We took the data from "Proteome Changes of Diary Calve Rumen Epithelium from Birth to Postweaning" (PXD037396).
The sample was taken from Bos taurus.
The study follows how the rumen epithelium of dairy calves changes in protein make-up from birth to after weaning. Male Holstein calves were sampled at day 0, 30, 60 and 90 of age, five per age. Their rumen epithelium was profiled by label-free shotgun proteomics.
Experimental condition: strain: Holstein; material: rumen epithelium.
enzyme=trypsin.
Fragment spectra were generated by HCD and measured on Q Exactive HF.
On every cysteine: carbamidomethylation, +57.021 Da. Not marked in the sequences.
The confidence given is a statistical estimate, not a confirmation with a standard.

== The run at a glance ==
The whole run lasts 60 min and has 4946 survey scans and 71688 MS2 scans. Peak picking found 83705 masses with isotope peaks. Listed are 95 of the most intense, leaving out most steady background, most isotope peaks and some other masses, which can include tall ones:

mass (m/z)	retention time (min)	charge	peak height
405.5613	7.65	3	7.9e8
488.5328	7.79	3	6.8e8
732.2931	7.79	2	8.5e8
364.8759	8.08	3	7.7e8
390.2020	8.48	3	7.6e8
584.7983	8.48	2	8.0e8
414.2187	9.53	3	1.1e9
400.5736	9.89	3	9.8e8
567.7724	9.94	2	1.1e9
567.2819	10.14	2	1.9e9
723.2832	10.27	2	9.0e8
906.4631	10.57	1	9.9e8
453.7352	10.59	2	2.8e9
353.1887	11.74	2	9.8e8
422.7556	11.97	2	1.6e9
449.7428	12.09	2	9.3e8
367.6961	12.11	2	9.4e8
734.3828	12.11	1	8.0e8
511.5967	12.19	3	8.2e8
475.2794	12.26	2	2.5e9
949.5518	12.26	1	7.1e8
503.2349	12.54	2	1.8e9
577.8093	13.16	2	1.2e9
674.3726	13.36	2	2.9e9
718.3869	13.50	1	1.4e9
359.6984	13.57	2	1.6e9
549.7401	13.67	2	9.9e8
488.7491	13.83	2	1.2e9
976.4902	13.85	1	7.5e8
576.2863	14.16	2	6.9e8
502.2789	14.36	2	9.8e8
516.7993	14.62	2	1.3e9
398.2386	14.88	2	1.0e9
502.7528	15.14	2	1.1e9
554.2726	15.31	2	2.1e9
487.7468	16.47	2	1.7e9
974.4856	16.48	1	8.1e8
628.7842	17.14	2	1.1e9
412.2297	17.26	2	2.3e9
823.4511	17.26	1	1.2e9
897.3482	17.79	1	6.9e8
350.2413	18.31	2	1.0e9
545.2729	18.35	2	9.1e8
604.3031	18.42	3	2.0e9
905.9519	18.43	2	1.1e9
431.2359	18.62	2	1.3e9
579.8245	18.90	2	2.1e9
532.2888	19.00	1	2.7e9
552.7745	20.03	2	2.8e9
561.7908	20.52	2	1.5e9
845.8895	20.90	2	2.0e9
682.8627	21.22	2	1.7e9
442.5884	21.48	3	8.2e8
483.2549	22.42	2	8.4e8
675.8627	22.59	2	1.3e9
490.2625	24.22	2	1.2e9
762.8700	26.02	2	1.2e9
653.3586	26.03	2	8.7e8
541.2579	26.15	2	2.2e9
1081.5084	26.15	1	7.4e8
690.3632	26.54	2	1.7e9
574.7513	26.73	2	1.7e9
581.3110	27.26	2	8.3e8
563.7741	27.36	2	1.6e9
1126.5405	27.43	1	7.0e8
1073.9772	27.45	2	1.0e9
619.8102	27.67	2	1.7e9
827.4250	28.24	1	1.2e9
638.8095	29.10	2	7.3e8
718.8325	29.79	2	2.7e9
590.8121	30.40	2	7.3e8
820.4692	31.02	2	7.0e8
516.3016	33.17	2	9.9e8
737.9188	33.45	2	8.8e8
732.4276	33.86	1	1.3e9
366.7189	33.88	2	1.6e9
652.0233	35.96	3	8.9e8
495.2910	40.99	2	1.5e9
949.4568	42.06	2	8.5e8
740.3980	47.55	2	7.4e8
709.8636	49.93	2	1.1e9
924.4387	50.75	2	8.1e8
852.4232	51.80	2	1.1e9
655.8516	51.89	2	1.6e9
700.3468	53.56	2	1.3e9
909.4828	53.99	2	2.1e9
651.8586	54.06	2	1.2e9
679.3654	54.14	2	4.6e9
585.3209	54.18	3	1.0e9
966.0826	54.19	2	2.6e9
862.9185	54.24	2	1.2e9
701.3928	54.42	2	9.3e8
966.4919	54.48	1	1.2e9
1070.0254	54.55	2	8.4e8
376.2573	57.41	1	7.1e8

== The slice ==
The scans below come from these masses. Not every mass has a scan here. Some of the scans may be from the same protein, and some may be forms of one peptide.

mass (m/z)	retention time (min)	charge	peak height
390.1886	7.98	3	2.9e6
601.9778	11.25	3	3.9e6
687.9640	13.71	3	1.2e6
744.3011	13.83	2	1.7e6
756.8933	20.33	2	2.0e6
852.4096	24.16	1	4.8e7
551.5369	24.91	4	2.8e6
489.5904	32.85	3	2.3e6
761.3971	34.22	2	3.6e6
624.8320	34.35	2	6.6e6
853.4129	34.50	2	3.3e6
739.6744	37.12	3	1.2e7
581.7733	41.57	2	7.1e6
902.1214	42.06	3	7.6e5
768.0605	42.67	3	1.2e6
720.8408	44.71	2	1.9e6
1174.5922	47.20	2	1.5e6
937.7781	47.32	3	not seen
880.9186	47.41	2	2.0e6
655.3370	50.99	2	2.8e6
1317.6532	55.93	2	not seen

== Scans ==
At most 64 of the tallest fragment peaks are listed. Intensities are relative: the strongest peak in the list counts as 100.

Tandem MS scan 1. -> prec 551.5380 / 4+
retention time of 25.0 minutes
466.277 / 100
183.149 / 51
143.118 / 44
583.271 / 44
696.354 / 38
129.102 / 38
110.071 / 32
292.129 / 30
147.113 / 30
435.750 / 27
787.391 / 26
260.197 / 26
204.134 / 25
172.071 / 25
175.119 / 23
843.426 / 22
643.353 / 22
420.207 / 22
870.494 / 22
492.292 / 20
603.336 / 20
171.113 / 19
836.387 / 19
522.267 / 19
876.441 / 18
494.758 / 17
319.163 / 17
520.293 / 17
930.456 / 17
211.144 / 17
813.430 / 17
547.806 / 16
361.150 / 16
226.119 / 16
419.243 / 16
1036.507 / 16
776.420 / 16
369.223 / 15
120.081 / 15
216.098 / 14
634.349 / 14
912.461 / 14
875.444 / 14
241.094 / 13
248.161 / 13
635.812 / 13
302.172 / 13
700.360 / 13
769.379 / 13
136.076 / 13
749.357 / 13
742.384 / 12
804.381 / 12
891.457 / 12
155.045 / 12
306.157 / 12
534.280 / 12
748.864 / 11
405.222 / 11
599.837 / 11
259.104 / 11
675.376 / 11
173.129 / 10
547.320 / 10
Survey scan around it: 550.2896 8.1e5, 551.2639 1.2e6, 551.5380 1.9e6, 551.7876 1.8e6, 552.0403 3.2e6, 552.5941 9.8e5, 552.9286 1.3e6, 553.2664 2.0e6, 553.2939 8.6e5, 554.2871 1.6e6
Matches: {"KLASQGDSMSSQLGPIHPPPR": "99%"}
Protein: Far upstream element-binding protein 2 (KHSRP, A0A3Q1NE05)
Assigned peaks:
110.071,Imm-H
175.119,y1
302.172,y5(2+)
369.223,y3
405.222,GPIH internal
435.750,y8(2+)
466.277,y4
492.292,y9(2+)
547.806,y10-17(2+)
599.837,y11(2+)
603.336,y5
634.349,y12-18(2+)
643.353,y12(2+)
700.360,b7
769.379,b8-18
787.391,b8
870.494,y8

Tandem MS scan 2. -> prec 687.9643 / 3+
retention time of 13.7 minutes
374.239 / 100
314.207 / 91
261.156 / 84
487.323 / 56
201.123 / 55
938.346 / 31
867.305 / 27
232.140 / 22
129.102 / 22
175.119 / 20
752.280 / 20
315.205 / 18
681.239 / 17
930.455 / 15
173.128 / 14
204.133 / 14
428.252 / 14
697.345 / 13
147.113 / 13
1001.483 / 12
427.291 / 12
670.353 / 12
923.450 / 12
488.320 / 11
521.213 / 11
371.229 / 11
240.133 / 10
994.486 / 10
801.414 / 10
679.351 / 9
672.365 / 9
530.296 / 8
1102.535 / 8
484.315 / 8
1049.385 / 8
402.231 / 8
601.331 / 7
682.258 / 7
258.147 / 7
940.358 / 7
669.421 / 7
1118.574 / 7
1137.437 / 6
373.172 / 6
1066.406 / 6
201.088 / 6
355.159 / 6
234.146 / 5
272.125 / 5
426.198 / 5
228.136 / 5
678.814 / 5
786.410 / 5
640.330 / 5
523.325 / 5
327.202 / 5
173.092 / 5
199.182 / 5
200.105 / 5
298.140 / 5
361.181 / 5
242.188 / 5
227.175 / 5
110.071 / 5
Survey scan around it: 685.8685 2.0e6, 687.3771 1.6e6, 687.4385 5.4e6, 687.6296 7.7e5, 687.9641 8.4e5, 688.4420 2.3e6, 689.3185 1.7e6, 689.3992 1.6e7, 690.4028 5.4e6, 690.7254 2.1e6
Matches: {"IKADPDGPEAQADACCGER picked at isotope +2": "99%"}
Protein: H/ACA ribonucleoprotein complex subunit 2 (NHP2, Q5E950)
Assigned peaks:
175.119,y1
242.188,b2
298.140,PEA internal
355.159,GPEA internal
361.181,y3
426.198,PEAQ internal
428.252,b4
521.213,y4
640.330,b6
679.351,b7-18
681.239,y5
697.345,b7
752.280,y6
867.305,y7
923.450,b9
938.346,y8
994.486,b10
1049.385,y9-17
1066.406,y9
1137.437,y10

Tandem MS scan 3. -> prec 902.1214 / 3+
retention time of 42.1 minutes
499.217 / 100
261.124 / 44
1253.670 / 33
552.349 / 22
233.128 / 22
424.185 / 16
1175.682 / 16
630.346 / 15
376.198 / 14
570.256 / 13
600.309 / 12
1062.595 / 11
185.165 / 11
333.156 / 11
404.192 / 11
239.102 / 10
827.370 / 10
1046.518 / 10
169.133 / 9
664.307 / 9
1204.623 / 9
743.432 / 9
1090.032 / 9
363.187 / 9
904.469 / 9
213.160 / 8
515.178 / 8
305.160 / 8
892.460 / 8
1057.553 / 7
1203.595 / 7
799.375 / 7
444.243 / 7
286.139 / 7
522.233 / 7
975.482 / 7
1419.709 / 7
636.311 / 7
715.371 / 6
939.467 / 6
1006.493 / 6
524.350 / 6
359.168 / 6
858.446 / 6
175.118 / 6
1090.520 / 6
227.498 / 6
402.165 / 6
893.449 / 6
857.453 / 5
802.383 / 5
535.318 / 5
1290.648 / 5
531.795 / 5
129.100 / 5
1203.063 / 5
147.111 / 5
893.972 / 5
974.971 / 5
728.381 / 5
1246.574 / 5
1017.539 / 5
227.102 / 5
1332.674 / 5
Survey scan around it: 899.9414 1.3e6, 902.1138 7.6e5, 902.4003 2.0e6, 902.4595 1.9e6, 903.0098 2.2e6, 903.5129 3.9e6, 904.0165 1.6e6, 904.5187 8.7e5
Matches: {"LVSPETEASEESLQFSLEKPAAGER": "90%"}
Protein: TP53-binding protein 1 (TP53BP1, E1BDS6)
Assigned peaks:
175.118,y1
185.165,a2
213.160,b2
600.309,y6
802.383,y22(3+)
857.453,y8
939.467,y17(2+)
974.971,y18(2+)
1057.553,y10
1090.032,y20(2+)
1203.063,y22(2+)
1204.623,y11
1246.574,y23(2+)
1332.674,y12

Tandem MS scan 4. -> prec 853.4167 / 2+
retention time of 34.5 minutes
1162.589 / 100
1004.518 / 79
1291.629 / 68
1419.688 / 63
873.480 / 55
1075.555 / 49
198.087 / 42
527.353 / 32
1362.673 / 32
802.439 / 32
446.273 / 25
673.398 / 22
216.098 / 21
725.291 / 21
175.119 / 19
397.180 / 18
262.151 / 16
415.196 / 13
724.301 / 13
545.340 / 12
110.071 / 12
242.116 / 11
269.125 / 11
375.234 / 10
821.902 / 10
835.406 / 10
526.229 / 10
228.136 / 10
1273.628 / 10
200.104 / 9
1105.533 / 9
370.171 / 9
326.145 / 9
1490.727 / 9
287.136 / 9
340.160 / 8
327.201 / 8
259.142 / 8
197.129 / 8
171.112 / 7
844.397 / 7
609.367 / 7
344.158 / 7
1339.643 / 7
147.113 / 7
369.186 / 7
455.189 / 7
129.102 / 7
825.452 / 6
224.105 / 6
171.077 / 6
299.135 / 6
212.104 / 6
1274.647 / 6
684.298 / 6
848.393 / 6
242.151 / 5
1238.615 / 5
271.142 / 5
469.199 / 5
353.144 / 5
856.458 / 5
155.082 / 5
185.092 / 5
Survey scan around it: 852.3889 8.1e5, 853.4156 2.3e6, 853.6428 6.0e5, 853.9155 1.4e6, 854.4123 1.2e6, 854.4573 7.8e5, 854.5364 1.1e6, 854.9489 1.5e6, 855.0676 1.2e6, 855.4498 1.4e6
Matches: {"GSAAGAESAMAEQVALSR": "99%"}
Protein: Glucose-6-phosphate 1-dehydrogenase (G6PD, A0AAA9SCJ6)
Assigned peaks:
171.112,VA internal
175.119,y1
198.087,b3-18
200.104,AAG internal
216.098,b3
228.136,QV internal
259.142,a4
262.151,y2
269.125,b4-18
271.142,AAGA internal
287.136,b4
326.145,b5-18
344.158,b5
375.234,y3
397.180,b6-18
415.196,b6
446.273,y4
526.229,b7-18
545.340,y5
673.398,y6
684.298,b9-18
802.439,y7
856.458,y8-17
873.480,y8
1004.518,y9
1075.555,y10
1162.589,y11
1273.628,y12-18
1291.629,y12
1362.673,y13
1419.688,y14
1490.727,y15

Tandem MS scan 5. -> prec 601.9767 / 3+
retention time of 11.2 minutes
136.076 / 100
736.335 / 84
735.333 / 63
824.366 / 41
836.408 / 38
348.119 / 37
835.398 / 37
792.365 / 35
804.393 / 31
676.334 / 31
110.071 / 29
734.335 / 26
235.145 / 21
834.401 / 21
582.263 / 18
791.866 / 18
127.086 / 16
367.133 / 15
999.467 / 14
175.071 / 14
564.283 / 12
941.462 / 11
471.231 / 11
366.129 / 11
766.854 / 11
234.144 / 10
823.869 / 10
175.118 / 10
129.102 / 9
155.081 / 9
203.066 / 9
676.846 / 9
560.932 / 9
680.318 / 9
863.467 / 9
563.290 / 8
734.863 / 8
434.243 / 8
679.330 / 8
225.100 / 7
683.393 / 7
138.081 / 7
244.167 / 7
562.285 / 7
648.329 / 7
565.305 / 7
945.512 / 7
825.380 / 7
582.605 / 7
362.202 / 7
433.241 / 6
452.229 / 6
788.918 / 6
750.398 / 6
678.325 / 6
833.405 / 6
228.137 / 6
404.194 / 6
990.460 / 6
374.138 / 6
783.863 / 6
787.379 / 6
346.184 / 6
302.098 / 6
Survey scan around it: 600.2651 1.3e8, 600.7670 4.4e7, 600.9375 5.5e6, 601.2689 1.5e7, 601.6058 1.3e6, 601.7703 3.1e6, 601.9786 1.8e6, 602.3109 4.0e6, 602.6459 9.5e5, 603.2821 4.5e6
Matches: {"LNSHINALHQGTQTNR": "99%"}
Protein: Glucose-6-phosphate 1-dehydrogenase (G6PD, A0AAA9SCJ6)
Assigned peaks:
110.071,Imm-H
175.118,y1
228.137,b2
452.229,b4
471.231,y8(2+)
563.290,y10(2+)
564.283,y15(3+)
565.305,b5
676.334,y6
676.846,y12(2+)
750.398,b7
787.379,y7-17
804.393,y7
863.467,b8
941.462,y8

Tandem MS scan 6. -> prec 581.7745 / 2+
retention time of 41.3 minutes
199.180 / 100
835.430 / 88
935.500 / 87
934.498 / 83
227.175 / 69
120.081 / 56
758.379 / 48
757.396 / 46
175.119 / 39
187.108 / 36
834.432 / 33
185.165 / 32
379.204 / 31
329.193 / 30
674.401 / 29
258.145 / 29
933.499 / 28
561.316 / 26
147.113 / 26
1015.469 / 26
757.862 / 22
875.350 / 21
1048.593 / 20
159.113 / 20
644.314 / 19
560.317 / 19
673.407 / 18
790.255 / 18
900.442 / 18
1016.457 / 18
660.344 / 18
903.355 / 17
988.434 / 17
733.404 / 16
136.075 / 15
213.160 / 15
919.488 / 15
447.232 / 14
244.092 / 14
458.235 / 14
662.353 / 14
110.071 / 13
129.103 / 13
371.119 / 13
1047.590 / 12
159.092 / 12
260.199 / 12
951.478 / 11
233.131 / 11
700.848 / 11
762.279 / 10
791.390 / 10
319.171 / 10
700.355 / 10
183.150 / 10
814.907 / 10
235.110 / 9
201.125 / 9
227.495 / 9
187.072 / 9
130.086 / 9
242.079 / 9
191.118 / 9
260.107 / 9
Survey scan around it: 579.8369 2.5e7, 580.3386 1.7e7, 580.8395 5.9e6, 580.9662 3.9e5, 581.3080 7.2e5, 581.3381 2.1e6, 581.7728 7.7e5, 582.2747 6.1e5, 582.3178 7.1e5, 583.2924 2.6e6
Matches: {"FDDENFILK, carrying a sodium ion in place of a proton (+21.982 Da) at an undetermined site": "40%"}
Protein: Peptidyl-prolyl cis-trans isomerase A (PPIA, P62935) (or a close relative), if the peptide is right
Assigned peaks:
120.081,Imm-F
129.103,y1-18
130.086,y1-17
147.113,y1
235.110,a2
260.199,y2
790.255,b6
875.350,a7
900.442,y7
903.355,b7
1015.469,y8

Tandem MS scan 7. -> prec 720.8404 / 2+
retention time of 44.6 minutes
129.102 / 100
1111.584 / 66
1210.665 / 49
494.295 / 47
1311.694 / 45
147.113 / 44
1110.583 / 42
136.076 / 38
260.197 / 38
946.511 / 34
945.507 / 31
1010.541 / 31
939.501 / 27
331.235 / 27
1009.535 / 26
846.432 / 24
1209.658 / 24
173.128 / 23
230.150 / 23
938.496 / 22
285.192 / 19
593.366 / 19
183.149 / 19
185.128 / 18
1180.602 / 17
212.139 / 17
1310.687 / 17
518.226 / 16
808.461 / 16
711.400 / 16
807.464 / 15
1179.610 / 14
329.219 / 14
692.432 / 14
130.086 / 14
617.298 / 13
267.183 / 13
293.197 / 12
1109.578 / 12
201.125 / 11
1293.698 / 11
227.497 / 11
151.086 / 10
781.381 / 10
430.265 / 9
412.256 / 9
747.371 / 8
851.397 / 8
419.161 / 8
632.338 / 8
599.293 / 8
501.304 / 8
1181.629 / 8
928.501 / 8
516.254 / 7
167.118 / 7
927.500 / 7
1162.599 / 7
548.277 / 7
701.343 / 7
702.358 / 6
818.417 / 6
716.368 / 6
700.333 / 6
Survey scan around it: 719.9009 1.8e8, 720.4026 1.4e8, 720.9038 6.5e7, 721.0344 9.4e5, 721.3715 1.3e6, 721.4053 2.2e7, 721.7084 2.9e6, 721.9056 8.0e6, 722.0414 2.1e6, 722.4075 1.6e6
Matches: no peptide assigned

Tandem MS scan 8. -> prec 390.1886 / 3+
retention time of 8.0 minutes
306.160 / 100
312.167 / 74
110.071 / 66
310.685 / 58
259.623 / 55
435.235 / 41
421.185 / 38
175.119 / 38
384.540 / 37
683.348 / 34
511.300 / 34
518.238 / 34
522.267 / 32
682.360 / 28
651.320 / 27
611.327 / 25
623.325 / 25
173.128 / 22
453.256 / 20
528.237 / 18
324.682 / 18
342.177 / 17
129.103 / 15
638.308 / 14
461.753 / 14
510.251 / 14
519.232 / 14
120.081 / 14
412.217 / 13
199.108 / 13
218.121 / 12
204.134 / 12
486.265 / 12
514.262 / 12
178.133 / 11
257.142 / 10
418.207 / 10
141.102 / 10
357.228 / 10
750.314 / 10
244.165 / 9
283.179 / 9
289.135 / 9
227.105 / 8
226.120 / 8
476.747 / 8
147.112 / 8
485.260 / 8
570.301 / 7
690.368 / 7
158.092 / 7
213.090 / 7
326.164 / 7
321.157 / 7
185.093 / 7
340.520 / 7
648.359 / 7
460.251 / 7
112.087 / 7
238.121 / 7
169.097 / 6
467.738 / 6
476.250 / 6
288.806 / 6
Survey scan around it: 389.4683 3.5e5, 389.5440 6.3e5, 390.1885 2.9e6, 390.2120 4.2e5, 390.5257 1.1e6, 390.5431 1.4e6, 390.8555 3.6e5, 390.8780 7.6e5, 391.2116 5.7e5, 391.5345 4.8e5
Matches: {"IDREHPDMR": "99%"}
Protein: Secernin-3 (SCRN3, Q17QS0)
Assigned peaks:
110.071,Imm-H
112.087,Imm-R-17
158.092,y1-17
175.119,y1
259.623,y4(2+)
289.135,y2-17
306.160,y2
326.164,b5(2+)
357.228,a3
421.185,y3
486.265,a4
514.262,b4
518.238,y4
519.232,y8-18(2+)
528.237,y8(2+)
623.325,a5
651.320,b5
Likely also present: SIRPGHSPYR/3 at m/z 390.54, with y3 435.235, b5 511.300, y4 522.267, b6 648.359

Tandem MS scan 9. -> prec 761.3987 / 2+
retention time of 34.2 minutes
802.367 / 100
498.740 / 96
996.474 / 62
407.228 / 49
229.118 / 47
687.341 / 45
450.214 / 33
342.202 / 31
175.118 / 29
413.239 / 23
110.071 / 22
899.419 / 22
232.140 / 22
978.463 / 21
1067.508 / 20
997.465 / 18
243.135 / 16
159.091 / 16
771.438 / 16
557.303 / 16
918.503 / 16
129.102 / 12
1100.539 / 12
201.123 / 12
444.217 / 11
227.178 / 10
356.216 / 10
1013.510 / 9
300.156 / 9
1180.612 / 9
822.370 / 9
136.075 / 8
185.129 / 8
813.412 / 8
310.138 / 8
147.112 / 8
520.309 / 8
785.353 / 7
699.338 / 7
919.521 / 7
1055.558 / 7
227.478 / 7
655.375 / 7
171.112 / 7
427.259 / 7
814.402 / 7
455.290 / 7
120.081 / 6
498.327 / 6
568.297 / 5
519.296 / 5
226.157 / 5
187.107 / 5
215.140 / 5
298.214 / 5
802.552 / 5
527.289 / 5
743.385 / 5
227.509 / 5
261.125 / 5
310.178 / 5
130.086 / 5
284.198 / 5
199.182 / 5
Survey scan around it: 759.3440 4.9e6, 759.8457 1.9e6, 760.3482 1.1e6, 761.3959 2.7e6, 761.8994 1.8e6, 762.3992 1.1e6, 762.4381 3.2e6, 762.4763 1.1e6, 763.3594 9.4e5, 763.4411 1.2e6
Matches: {"VEILAPPN[Deamidated]GSVPGDR": "98%"}
Protein: Aminoacyl tRNA synthetase complex interacting multifunctional protein 1 (AIMP1, Q3ZBX5)
Assigned peaks:
175.118,y1
185.129,LA internal
187.107,SV internal
201.123,a2
215.140,EI-28 internal
229.118,b2
243.135,EI internal
298.214,ILA internal
310.138,PPN[Deamidated] internal
342.202,b3
356.216,EIL internal
444.217,y4
450.214,y9(2+)
455.290,b4
498.740,y10(2+)
687.341,y7
802.367,y8
899.419,y9
978.463,y10-18
996.474,y10
1067.508,y11

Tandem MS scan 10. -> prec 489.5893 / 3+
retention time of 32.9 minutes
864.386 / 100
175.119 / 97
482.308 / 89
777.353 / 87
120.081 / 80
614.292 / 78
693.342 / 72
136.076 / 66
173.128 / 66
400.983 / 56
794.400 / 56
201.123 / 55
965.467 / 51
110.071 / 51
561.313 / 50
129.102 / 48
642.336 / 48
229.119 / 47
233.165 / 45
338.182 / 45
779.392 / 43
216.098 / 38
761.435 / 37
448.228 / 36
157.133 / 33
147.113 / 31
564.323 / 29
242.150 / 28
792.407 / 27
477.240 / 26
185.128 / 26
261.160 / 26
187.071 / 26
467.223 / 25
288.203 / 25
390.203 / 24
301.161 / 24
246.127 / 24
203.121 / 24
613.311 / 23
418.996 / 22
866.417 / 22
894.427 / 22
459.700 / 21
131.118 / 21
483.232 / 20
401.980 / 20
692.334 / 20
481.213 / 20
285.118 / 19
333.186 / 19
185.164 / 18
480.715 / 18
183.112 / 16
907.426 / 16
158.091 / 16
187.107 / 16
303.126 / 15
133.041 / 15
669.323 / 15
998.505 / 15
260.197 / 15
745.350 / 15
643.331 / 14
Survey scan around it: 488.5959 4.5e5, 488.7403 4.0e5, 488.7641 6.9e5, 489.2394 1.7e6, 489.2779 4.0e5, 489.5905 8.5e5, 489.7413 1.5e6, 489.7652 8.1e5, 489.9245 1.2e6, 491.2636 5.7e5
Matches: {"LQFIADHCPPLR": "99%"}
Protein: COP9 signalosome complex subunit 1 (GPS1, A0AAA9S1F3)
Assigned peaks:
110.071,Imm-H
120.081,Imm-F
158.091,y1-17
175.119,y1
242.150,b2
288.203,y2
390.203,y6(2+)
482.308,y4
483.232,y8(2+)
613.311,y10(2+)
642.336,y5
779.392,y6
894.427,y7
965.467,y8

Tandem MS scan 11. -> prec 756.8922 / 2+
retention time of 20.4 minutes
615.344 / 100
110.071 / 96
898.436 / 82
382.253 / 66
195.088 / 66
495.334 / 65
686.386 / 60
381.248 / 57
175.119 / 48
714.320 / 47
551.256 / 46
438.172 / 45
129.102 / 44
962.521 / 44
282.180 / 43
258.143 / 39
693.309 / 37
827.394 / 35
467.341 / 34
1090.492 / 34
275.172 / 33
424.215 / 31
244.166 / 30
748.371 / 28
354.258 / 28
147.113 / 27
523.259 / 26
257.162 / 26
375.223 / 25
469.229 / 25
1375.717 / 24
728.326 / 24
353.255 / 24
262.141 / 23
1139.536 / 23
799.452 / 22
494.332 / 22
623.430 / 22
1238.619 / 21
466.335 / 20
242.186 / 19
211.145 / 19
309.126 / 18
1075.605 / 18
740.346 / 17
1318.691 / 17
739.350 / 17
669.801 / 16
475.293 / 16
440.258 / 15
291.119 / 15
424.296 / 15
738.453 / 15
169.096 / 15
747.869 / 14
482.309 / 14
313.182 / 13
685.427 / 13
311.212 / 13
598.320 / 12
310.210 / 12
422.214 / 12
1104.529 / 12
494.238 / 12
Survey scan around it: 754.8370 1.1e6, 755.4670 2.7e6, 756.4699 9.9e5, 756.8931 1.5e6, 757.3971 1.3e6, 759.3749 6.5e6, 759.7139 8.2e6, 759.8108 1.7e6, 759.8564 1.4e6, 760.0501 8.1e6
Matches: {"HGNEIYIAPSGVQK": "99%"}
Protein: Methylthioribulose-1-phosphate dehydratase (APIP, Q0VCJ2)
Assigned peaks:
110.071,Imm-H
129.102,y1-18
147.113,y1
169.096,AP internal
195.088,b2
257.162,y2-18
258.143,y2-17
275.172,y2
282.180,IAP internal
291.119,b3-18
309.126,b3
438.172,b4
523.259,a5
551.256,b5
598.320,y6-17
615.344,y6
686.386,y7
714.320,b6
748.371,parent-17(2+)
799.452,y8
827.394,b7
898.436,b8
962.521,y9
1075.605,y10
1139.536,b11
1238.619,b12
1318.691,y12
1375.717,y13

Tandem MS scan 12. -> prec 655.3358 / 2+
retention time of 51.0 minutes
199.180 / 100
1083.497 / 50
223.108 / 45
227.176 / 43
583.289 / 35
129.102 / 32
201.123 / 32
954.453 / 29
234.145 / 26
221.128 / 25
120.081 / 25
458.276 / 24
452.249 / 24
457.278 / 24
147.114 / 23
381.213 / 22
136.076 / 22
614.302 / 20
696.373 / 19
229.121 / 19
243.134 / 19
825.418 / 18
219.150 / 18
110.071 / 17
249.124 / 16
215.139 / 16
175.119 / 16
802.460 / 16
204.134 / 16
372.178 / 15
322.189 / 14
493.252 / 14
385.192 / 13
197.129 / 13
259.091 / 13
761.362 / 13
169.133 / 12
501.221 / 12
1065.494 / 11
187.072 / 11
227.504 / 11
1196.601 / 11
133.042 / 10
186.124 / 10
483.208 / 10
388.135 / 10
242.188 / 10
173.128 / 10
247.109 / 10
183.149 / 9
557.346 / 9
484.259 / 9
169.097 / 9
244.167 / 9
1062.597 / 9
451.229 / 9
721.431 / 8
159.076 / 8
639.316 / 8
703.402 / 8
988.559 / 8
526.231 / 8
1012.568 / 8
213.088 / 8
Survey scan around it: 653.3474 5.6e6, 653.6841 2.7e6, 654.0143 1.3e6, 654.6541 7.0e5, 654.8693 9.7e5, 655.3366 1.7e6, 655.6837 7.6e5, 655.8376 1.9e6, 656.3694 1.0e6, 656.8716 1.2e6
Matches: {"LLEEEIMAFSK": "99%"}
Protein: Septin-10 (SEPTIN10, Q2KJB1)
Assigned peaks:
120.081,Imm-F
129.102,y1-18
147.114,y1
199.180,a2
227.176,b2
234.145,y2
372.178,LEE internal
381.213,y3
388.135,EEE internal
452.249,y4
501.221,LEEE internal
583.289,y5
614.302,b5
696.373,y6
825.418,y7
954.453,y8
1065.494,y9-18
1083.497,y9
1196.601,y10

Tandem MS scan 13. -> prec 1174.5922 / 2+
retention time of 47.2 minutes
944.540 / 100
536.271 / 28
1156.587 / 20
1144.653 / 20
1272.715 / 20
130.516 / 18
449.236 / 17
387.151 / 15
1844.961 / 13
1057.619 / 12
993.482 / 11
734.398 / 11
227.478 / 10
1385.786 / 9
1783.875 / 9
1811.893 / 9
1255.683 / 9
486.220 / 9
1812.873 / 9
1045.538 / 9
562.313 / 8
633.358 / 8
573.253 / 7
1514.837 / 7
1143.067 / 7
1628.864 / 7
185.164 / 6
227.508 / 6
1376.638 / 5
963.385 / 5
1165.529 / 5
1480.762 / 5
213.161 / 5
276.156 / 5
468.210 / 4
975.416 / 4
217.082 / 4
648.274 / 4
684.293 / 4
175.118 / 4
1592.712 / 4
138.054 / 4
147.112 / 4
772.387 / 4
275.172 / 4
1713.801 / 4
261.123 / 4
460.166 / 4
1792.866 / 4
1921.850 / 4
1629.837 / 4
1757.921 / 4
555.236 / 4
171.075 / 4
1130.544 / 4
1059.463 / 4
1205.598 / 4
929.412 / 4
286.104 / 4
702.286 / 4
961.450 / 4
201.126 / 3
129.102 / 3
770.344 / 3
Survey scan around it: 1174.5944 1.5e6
Matches: {"TDSTVSENEIQSIPITAISSGAK": "99%"}
Protein: Aminoacyl tRNA synthetase complex interacting multifunctional protein 1 (AIMP1, Q3ZBX5)
Assigned peaks:
129.102,y1-18
147.112,y1
201.126,y2-17
217.082,b2
275.172,y3
286.104,b3-18
387.151,b4-18
449.236,y5
460.166,SENE internal
486.220,b5-18
562.313,y6
573.253,b6-18
633.358,y7
702.286,b7-18
734.398,y8
944.540,y10
963.385,b9
1057.619,y11
1059.463,b10-17
1144.653,y12
1255.683,y13-17
1272.715,y13
1385.786,y14
1514.837,y15
1628.864,y16
1757.921,y17
1844.961,y18

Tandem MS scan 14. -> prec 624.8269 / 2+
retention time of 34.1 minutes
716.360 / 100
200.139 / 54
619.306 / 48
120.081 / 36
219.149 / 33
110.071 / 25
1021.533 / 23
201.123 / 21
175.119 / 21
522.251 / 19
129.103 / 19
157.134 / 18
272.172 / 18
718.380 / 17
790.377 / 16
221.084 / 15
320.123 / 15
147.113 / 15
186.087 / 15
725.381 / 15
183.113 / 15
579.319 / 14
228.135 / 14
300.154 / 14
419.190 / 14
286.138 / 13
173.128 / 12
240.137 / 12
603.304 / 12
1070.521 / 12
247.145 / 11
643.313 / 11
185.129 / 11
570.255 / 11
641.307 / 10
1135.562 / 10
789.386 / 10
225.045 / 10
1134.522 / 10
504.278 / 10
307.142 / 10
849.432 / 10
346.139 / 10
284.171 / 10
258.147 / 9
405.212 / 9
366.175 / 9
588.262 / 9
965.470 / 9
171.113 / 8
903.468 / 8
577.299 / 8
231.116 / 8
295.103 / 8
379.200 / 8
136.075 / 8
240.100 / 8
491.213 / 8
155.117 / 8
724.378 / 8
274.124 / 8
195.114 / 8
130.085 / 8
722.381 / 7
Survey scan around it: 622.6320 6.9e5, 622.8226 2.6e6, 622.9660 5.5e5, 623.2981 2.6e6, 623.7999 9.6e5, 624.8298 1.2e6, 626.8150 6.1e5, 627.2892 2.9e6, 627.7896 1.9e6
Matches: {"NISNQLSIMTK": "70%", "IGLNELYNGQK": "5%"}
Different peptides fit this precursor.
Protein: Secernin-3 (SCRN3, Q17QS0), if the peptide is right
Assigned peaks, assuming the first:
129.103,y1-18
130.085,y1-17
147.113,y1
200.139,a2
228.135,b2
379.200,y3
579.319,y5
1021.533,y9

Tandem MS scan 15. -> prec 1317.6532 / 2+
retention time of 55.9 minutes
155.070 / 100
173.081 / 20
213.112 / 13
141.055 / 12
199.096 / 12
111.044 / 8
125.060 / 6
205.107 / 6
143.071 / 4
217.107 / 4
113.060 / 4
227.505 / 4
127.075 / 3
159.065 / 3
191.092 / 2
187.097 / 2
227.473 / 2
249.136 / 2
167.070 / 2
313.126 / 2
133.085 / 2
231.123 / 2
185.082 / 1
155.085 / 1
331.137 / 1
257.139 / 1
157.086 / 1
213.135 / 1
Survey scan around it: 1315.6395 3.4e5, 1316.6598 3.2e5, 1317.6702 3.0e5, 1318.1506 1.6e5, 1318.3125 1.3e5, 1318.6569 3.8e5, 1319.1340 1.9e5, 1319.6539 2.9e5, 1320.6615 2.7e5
Matches: unidentified

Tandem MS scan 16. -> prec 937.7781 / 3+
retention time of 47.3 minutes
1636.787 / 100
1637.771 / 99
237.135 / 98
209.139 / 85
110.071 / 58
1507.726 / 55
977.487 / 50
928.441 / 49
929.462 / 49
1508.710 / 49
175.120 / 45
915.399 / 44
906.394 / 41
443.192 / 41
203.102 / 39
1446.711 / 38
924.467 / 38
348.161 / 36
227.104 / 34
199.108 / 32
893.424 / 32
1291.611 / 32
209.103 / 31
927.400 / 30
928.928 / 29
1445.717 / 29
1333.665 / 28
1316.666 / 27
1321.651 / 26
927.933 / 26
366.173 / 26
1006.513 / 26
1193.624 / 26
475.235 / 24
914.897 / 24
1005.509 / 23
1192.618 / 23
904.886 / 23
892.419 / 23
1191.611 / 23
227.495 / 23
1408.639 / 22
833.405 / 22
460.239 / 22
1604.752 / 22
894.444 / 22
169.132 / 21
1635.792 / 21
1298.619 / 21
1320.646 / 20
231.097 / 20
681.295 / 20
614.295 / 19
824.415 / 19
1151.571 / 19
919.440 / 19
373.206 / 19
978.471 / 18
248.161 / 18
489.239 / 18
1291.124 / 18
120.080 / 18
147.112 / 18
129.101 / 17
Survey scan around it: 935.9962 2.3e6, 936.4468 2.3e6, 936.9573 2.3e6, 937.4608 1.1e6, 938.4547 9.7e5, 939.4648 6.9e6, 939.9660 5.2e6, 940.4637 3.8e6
Matches: {"TEPGTATNHQGLPVMDSEILEMSPEK": "90%"}
Protein: UBX domain-containing protein 7 (UBXN7, F1MUA8)
Assigned peaks:
110.071,Imm-H
129.101,y1-18
147.112,y1
203.102,a2
231.097,b2
373.206,y3
460.239,y4
833.405,y7
929.462,y8-17
1291.124,y24(2+)
1408.639,y12
1604.752,y14

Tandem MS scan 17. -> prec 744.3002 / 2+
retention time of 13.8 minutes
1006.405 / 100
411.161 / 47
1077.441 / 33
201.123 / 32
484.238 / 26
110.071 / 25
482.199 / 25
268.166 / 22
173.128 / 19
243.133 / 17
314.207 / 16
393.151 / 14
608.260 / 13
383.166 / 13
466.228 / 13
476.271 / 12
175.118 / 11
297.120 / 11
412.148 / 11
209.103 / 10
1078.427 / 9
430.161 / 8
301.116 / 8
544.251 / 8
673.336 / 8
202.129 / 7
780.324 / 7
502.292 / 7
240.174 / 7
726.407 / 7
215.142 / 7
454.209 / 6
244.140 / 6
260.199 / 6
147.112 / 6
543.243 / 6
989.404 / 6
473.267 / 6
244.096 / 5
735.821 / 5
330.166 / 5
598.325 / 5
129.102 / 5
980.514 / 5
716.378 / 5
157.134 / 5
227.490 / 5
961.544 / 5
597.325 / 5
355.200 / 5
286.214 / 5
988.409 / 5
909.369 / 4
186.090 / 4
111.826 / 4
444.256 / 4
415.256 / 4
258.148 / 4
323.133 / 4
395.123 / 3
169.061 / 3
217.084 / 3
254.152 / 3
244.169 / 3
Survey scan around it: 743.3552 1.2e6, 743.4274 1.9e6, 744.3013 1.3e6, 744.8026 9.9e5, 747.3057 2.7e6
Matches: {"[Acetyl]-SGSHAPEGDCCLR": "99%"}
Protein: Methylthioribulose-1-phosphate dehydratase (APIP, Q0VCJ2)
Assigned peaks:
110.071,Imm-H
169.061,b2-18
175.118,y1
209.103,HA internal
383.166,b8(2+)
393.151,b4-18
411.161,b4
482.199,b5
608.260,y4
1006.405,y8
1077.441,y9

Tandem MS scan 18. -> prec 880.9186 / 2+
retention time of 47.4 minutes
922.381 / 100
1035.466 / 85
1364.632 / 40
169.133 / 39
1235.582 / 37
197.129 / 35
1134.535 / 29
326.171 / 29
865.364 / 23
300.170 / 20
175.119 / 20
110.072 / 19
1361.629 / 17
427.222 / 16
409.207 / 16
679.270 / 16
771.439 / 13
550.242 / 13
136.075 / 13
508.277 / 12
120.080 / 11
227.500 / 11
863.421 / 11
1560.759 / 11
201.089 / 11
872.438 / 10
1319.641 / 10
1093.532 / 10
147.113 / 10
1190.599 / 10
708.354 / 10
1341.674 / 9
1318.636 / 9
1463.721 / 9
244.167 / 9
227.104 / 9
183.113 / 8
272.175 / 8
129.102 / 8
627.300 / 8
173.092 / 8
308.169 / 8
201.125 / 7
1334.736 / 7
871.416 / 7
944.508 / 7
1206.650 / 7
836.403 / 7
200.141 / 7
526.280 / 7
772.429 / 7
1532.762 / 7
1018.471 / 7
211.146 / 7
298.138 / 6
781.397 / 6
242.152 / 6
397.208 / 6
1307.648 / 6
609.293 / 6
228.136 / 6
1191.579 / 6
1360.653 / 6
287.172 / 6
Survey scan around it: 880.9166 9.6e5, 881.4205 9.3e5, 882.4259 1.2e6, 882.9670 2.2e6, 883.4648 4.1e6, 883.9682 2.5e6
Matches: {"AEPVETVLGWETCNR": "99%"}
Protein: Phospholipid scramblase (PLSCR3, Q1RMW0)
Assigned peaks:
169.133,PV-28 internal
173.092,a2
175.119,y1
183.113,TV-18 internal
197.129,PV internal
201.089,b2
201.125,TV internal
227.104,EP internal
298.138,b3
326.171,EPV internal
397.208,b4
427.222,PVET internal
550.242,y4
609.293,b6-18
627.300,b6
708.354,b7-18
836.403,y14-18(2+)
865.364,y6
922.381,y7
1035.466,y8
1134.535,y9
1235.582,y10
1364.632,y11
1463.721,y12
1560.759,y13

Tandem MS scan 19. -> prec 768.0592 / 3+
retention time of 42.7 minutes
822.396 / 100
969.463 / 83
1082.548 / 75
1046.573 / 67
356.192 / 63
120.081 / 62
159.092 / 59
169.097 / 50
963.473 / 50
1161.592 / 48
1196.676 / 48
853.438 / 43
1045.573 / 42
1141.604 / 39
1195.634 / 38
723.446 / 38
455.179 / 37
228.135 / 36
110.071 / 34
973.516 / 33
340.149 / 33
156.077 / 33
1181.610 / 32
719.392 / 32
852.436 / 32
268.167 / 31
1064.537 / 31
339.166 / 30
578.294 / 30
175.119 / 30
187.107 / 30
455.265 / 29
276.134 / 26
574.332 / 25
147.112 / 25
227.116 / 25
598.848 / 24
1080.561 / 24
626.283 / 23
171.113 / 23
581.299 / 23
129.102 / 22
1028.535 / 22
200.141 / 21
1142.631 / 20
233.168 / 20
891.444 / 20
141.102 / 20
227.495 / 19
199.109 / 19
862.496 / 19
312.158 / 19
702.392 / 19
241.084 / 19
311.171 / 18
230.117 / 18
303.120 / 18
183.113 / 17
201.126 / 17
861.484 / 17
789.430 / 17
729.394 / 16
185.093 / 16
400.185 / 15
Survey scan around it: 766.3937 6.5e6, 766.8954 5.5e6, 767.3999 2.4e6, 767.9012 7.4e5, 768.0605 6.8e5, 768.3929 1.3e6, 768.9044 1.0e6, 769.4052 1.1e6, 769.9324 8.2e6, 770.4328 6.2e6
Matches: {"KLWPFVSDPAPTSSSQAAVSAR": "90%"}
Protein: Syntaxin-binding protein 1 (STXBP2, F1MHC2)
Assigned peaks:
120.081,Imm-F
159.092,Imm-W
175.119,y1
574.332,y6
581.299,y12(2+)
702.392,y7
789.430,y8
891.444,b17-18(2+)
973.516,b8
1064.537,y11
1141.604,b10
1161.592,y12
Likely also present: LNQVIFPVSYNDK/2 at m/z 768.91, with y1 147.112, b2 228.135, b3 356.192, b4 455.265, y5 626.283, y7 822.396, y9 1082.548

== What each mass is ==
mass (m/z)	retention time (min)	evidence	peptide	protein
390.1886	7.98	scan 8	IDREHPDMR	SCRN3
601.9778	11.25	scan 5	LNSHINALHQGTQTNR	G6PD
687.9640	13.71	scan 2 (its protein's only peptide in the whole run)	IKADPDGPEAQADACCGER picked at isotope +2	NHP2 (rests on one peptide)
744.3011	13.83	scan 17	[Acetyl]-SGSHAPEGDCCLR	APIP
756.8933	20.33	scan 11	HGNEIYIAPSGVQK	APIP
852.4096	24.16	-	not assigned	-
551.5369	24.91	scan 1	KLASQGDSMSSQLGPIHPPPR	KHSRP
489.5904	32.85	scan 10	LQFIADHCPPLR	GPS1
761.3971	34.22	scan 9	VEILAPPN[Deamidated]GSVPGDR	AIMP1
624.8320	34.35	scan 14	NISNQLSIMTK (uncertain)	SCRN3, if the peptide is right
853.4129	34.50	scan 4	GSAAGAESAMAEQVALSR	G6PD
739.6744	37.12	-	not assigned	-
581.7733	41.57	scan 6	FDDENFILK and a sodium ion in place of a proton (+21.982 Da), position not fixed by the fragments (only a guess)	PPIA (or a close relative), if the peptide is right
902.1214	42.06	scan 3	LVSPETEASEESLQFSLEKPAAGER	TP53BP1
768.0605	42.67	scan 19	KLWPFVSDPAPTSSSQAAVSAR	STXBP2
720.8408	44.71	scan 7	not assigned	-
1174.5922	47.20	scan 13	TDSTVSENEIQSIPITAISSGAK	AIMP1
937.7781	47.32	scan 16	TEPGTATNHQGLPVMDSEILEMSPEK	UBXN7
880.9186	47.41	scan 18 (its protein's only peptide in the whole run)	AEPVETVLGWETCNR	PLSCR3 (rests on one peptide)
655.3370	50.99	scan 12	LLEEEIMAFSK	SEPTIN10
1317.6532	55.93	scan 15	not assigned	-

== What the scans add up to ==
- Scans 4 and 5: 2 peptides of Glucose-6-phosphate 1-dehydrogenase (G6PD, A0AAA9SCJ6). These scans cover residues 32-49 and 191-206 of its 585 residues.
- Scans 9 and 13: 2 peptides of Aminoacyl tRNA synthetase complex interacting multifunctional protein 1 (AIMP1, Q3ZBX5). These scans cover residues 97-119 and 246-260 of its 322 residues.
- Scans 11 and 17: 2 peptides of Methylthioribulose-1-phosphate dehydratase (APIP, Q0VCJ2). These scans cover residues 2-14 and 52-65 of its 242 residues.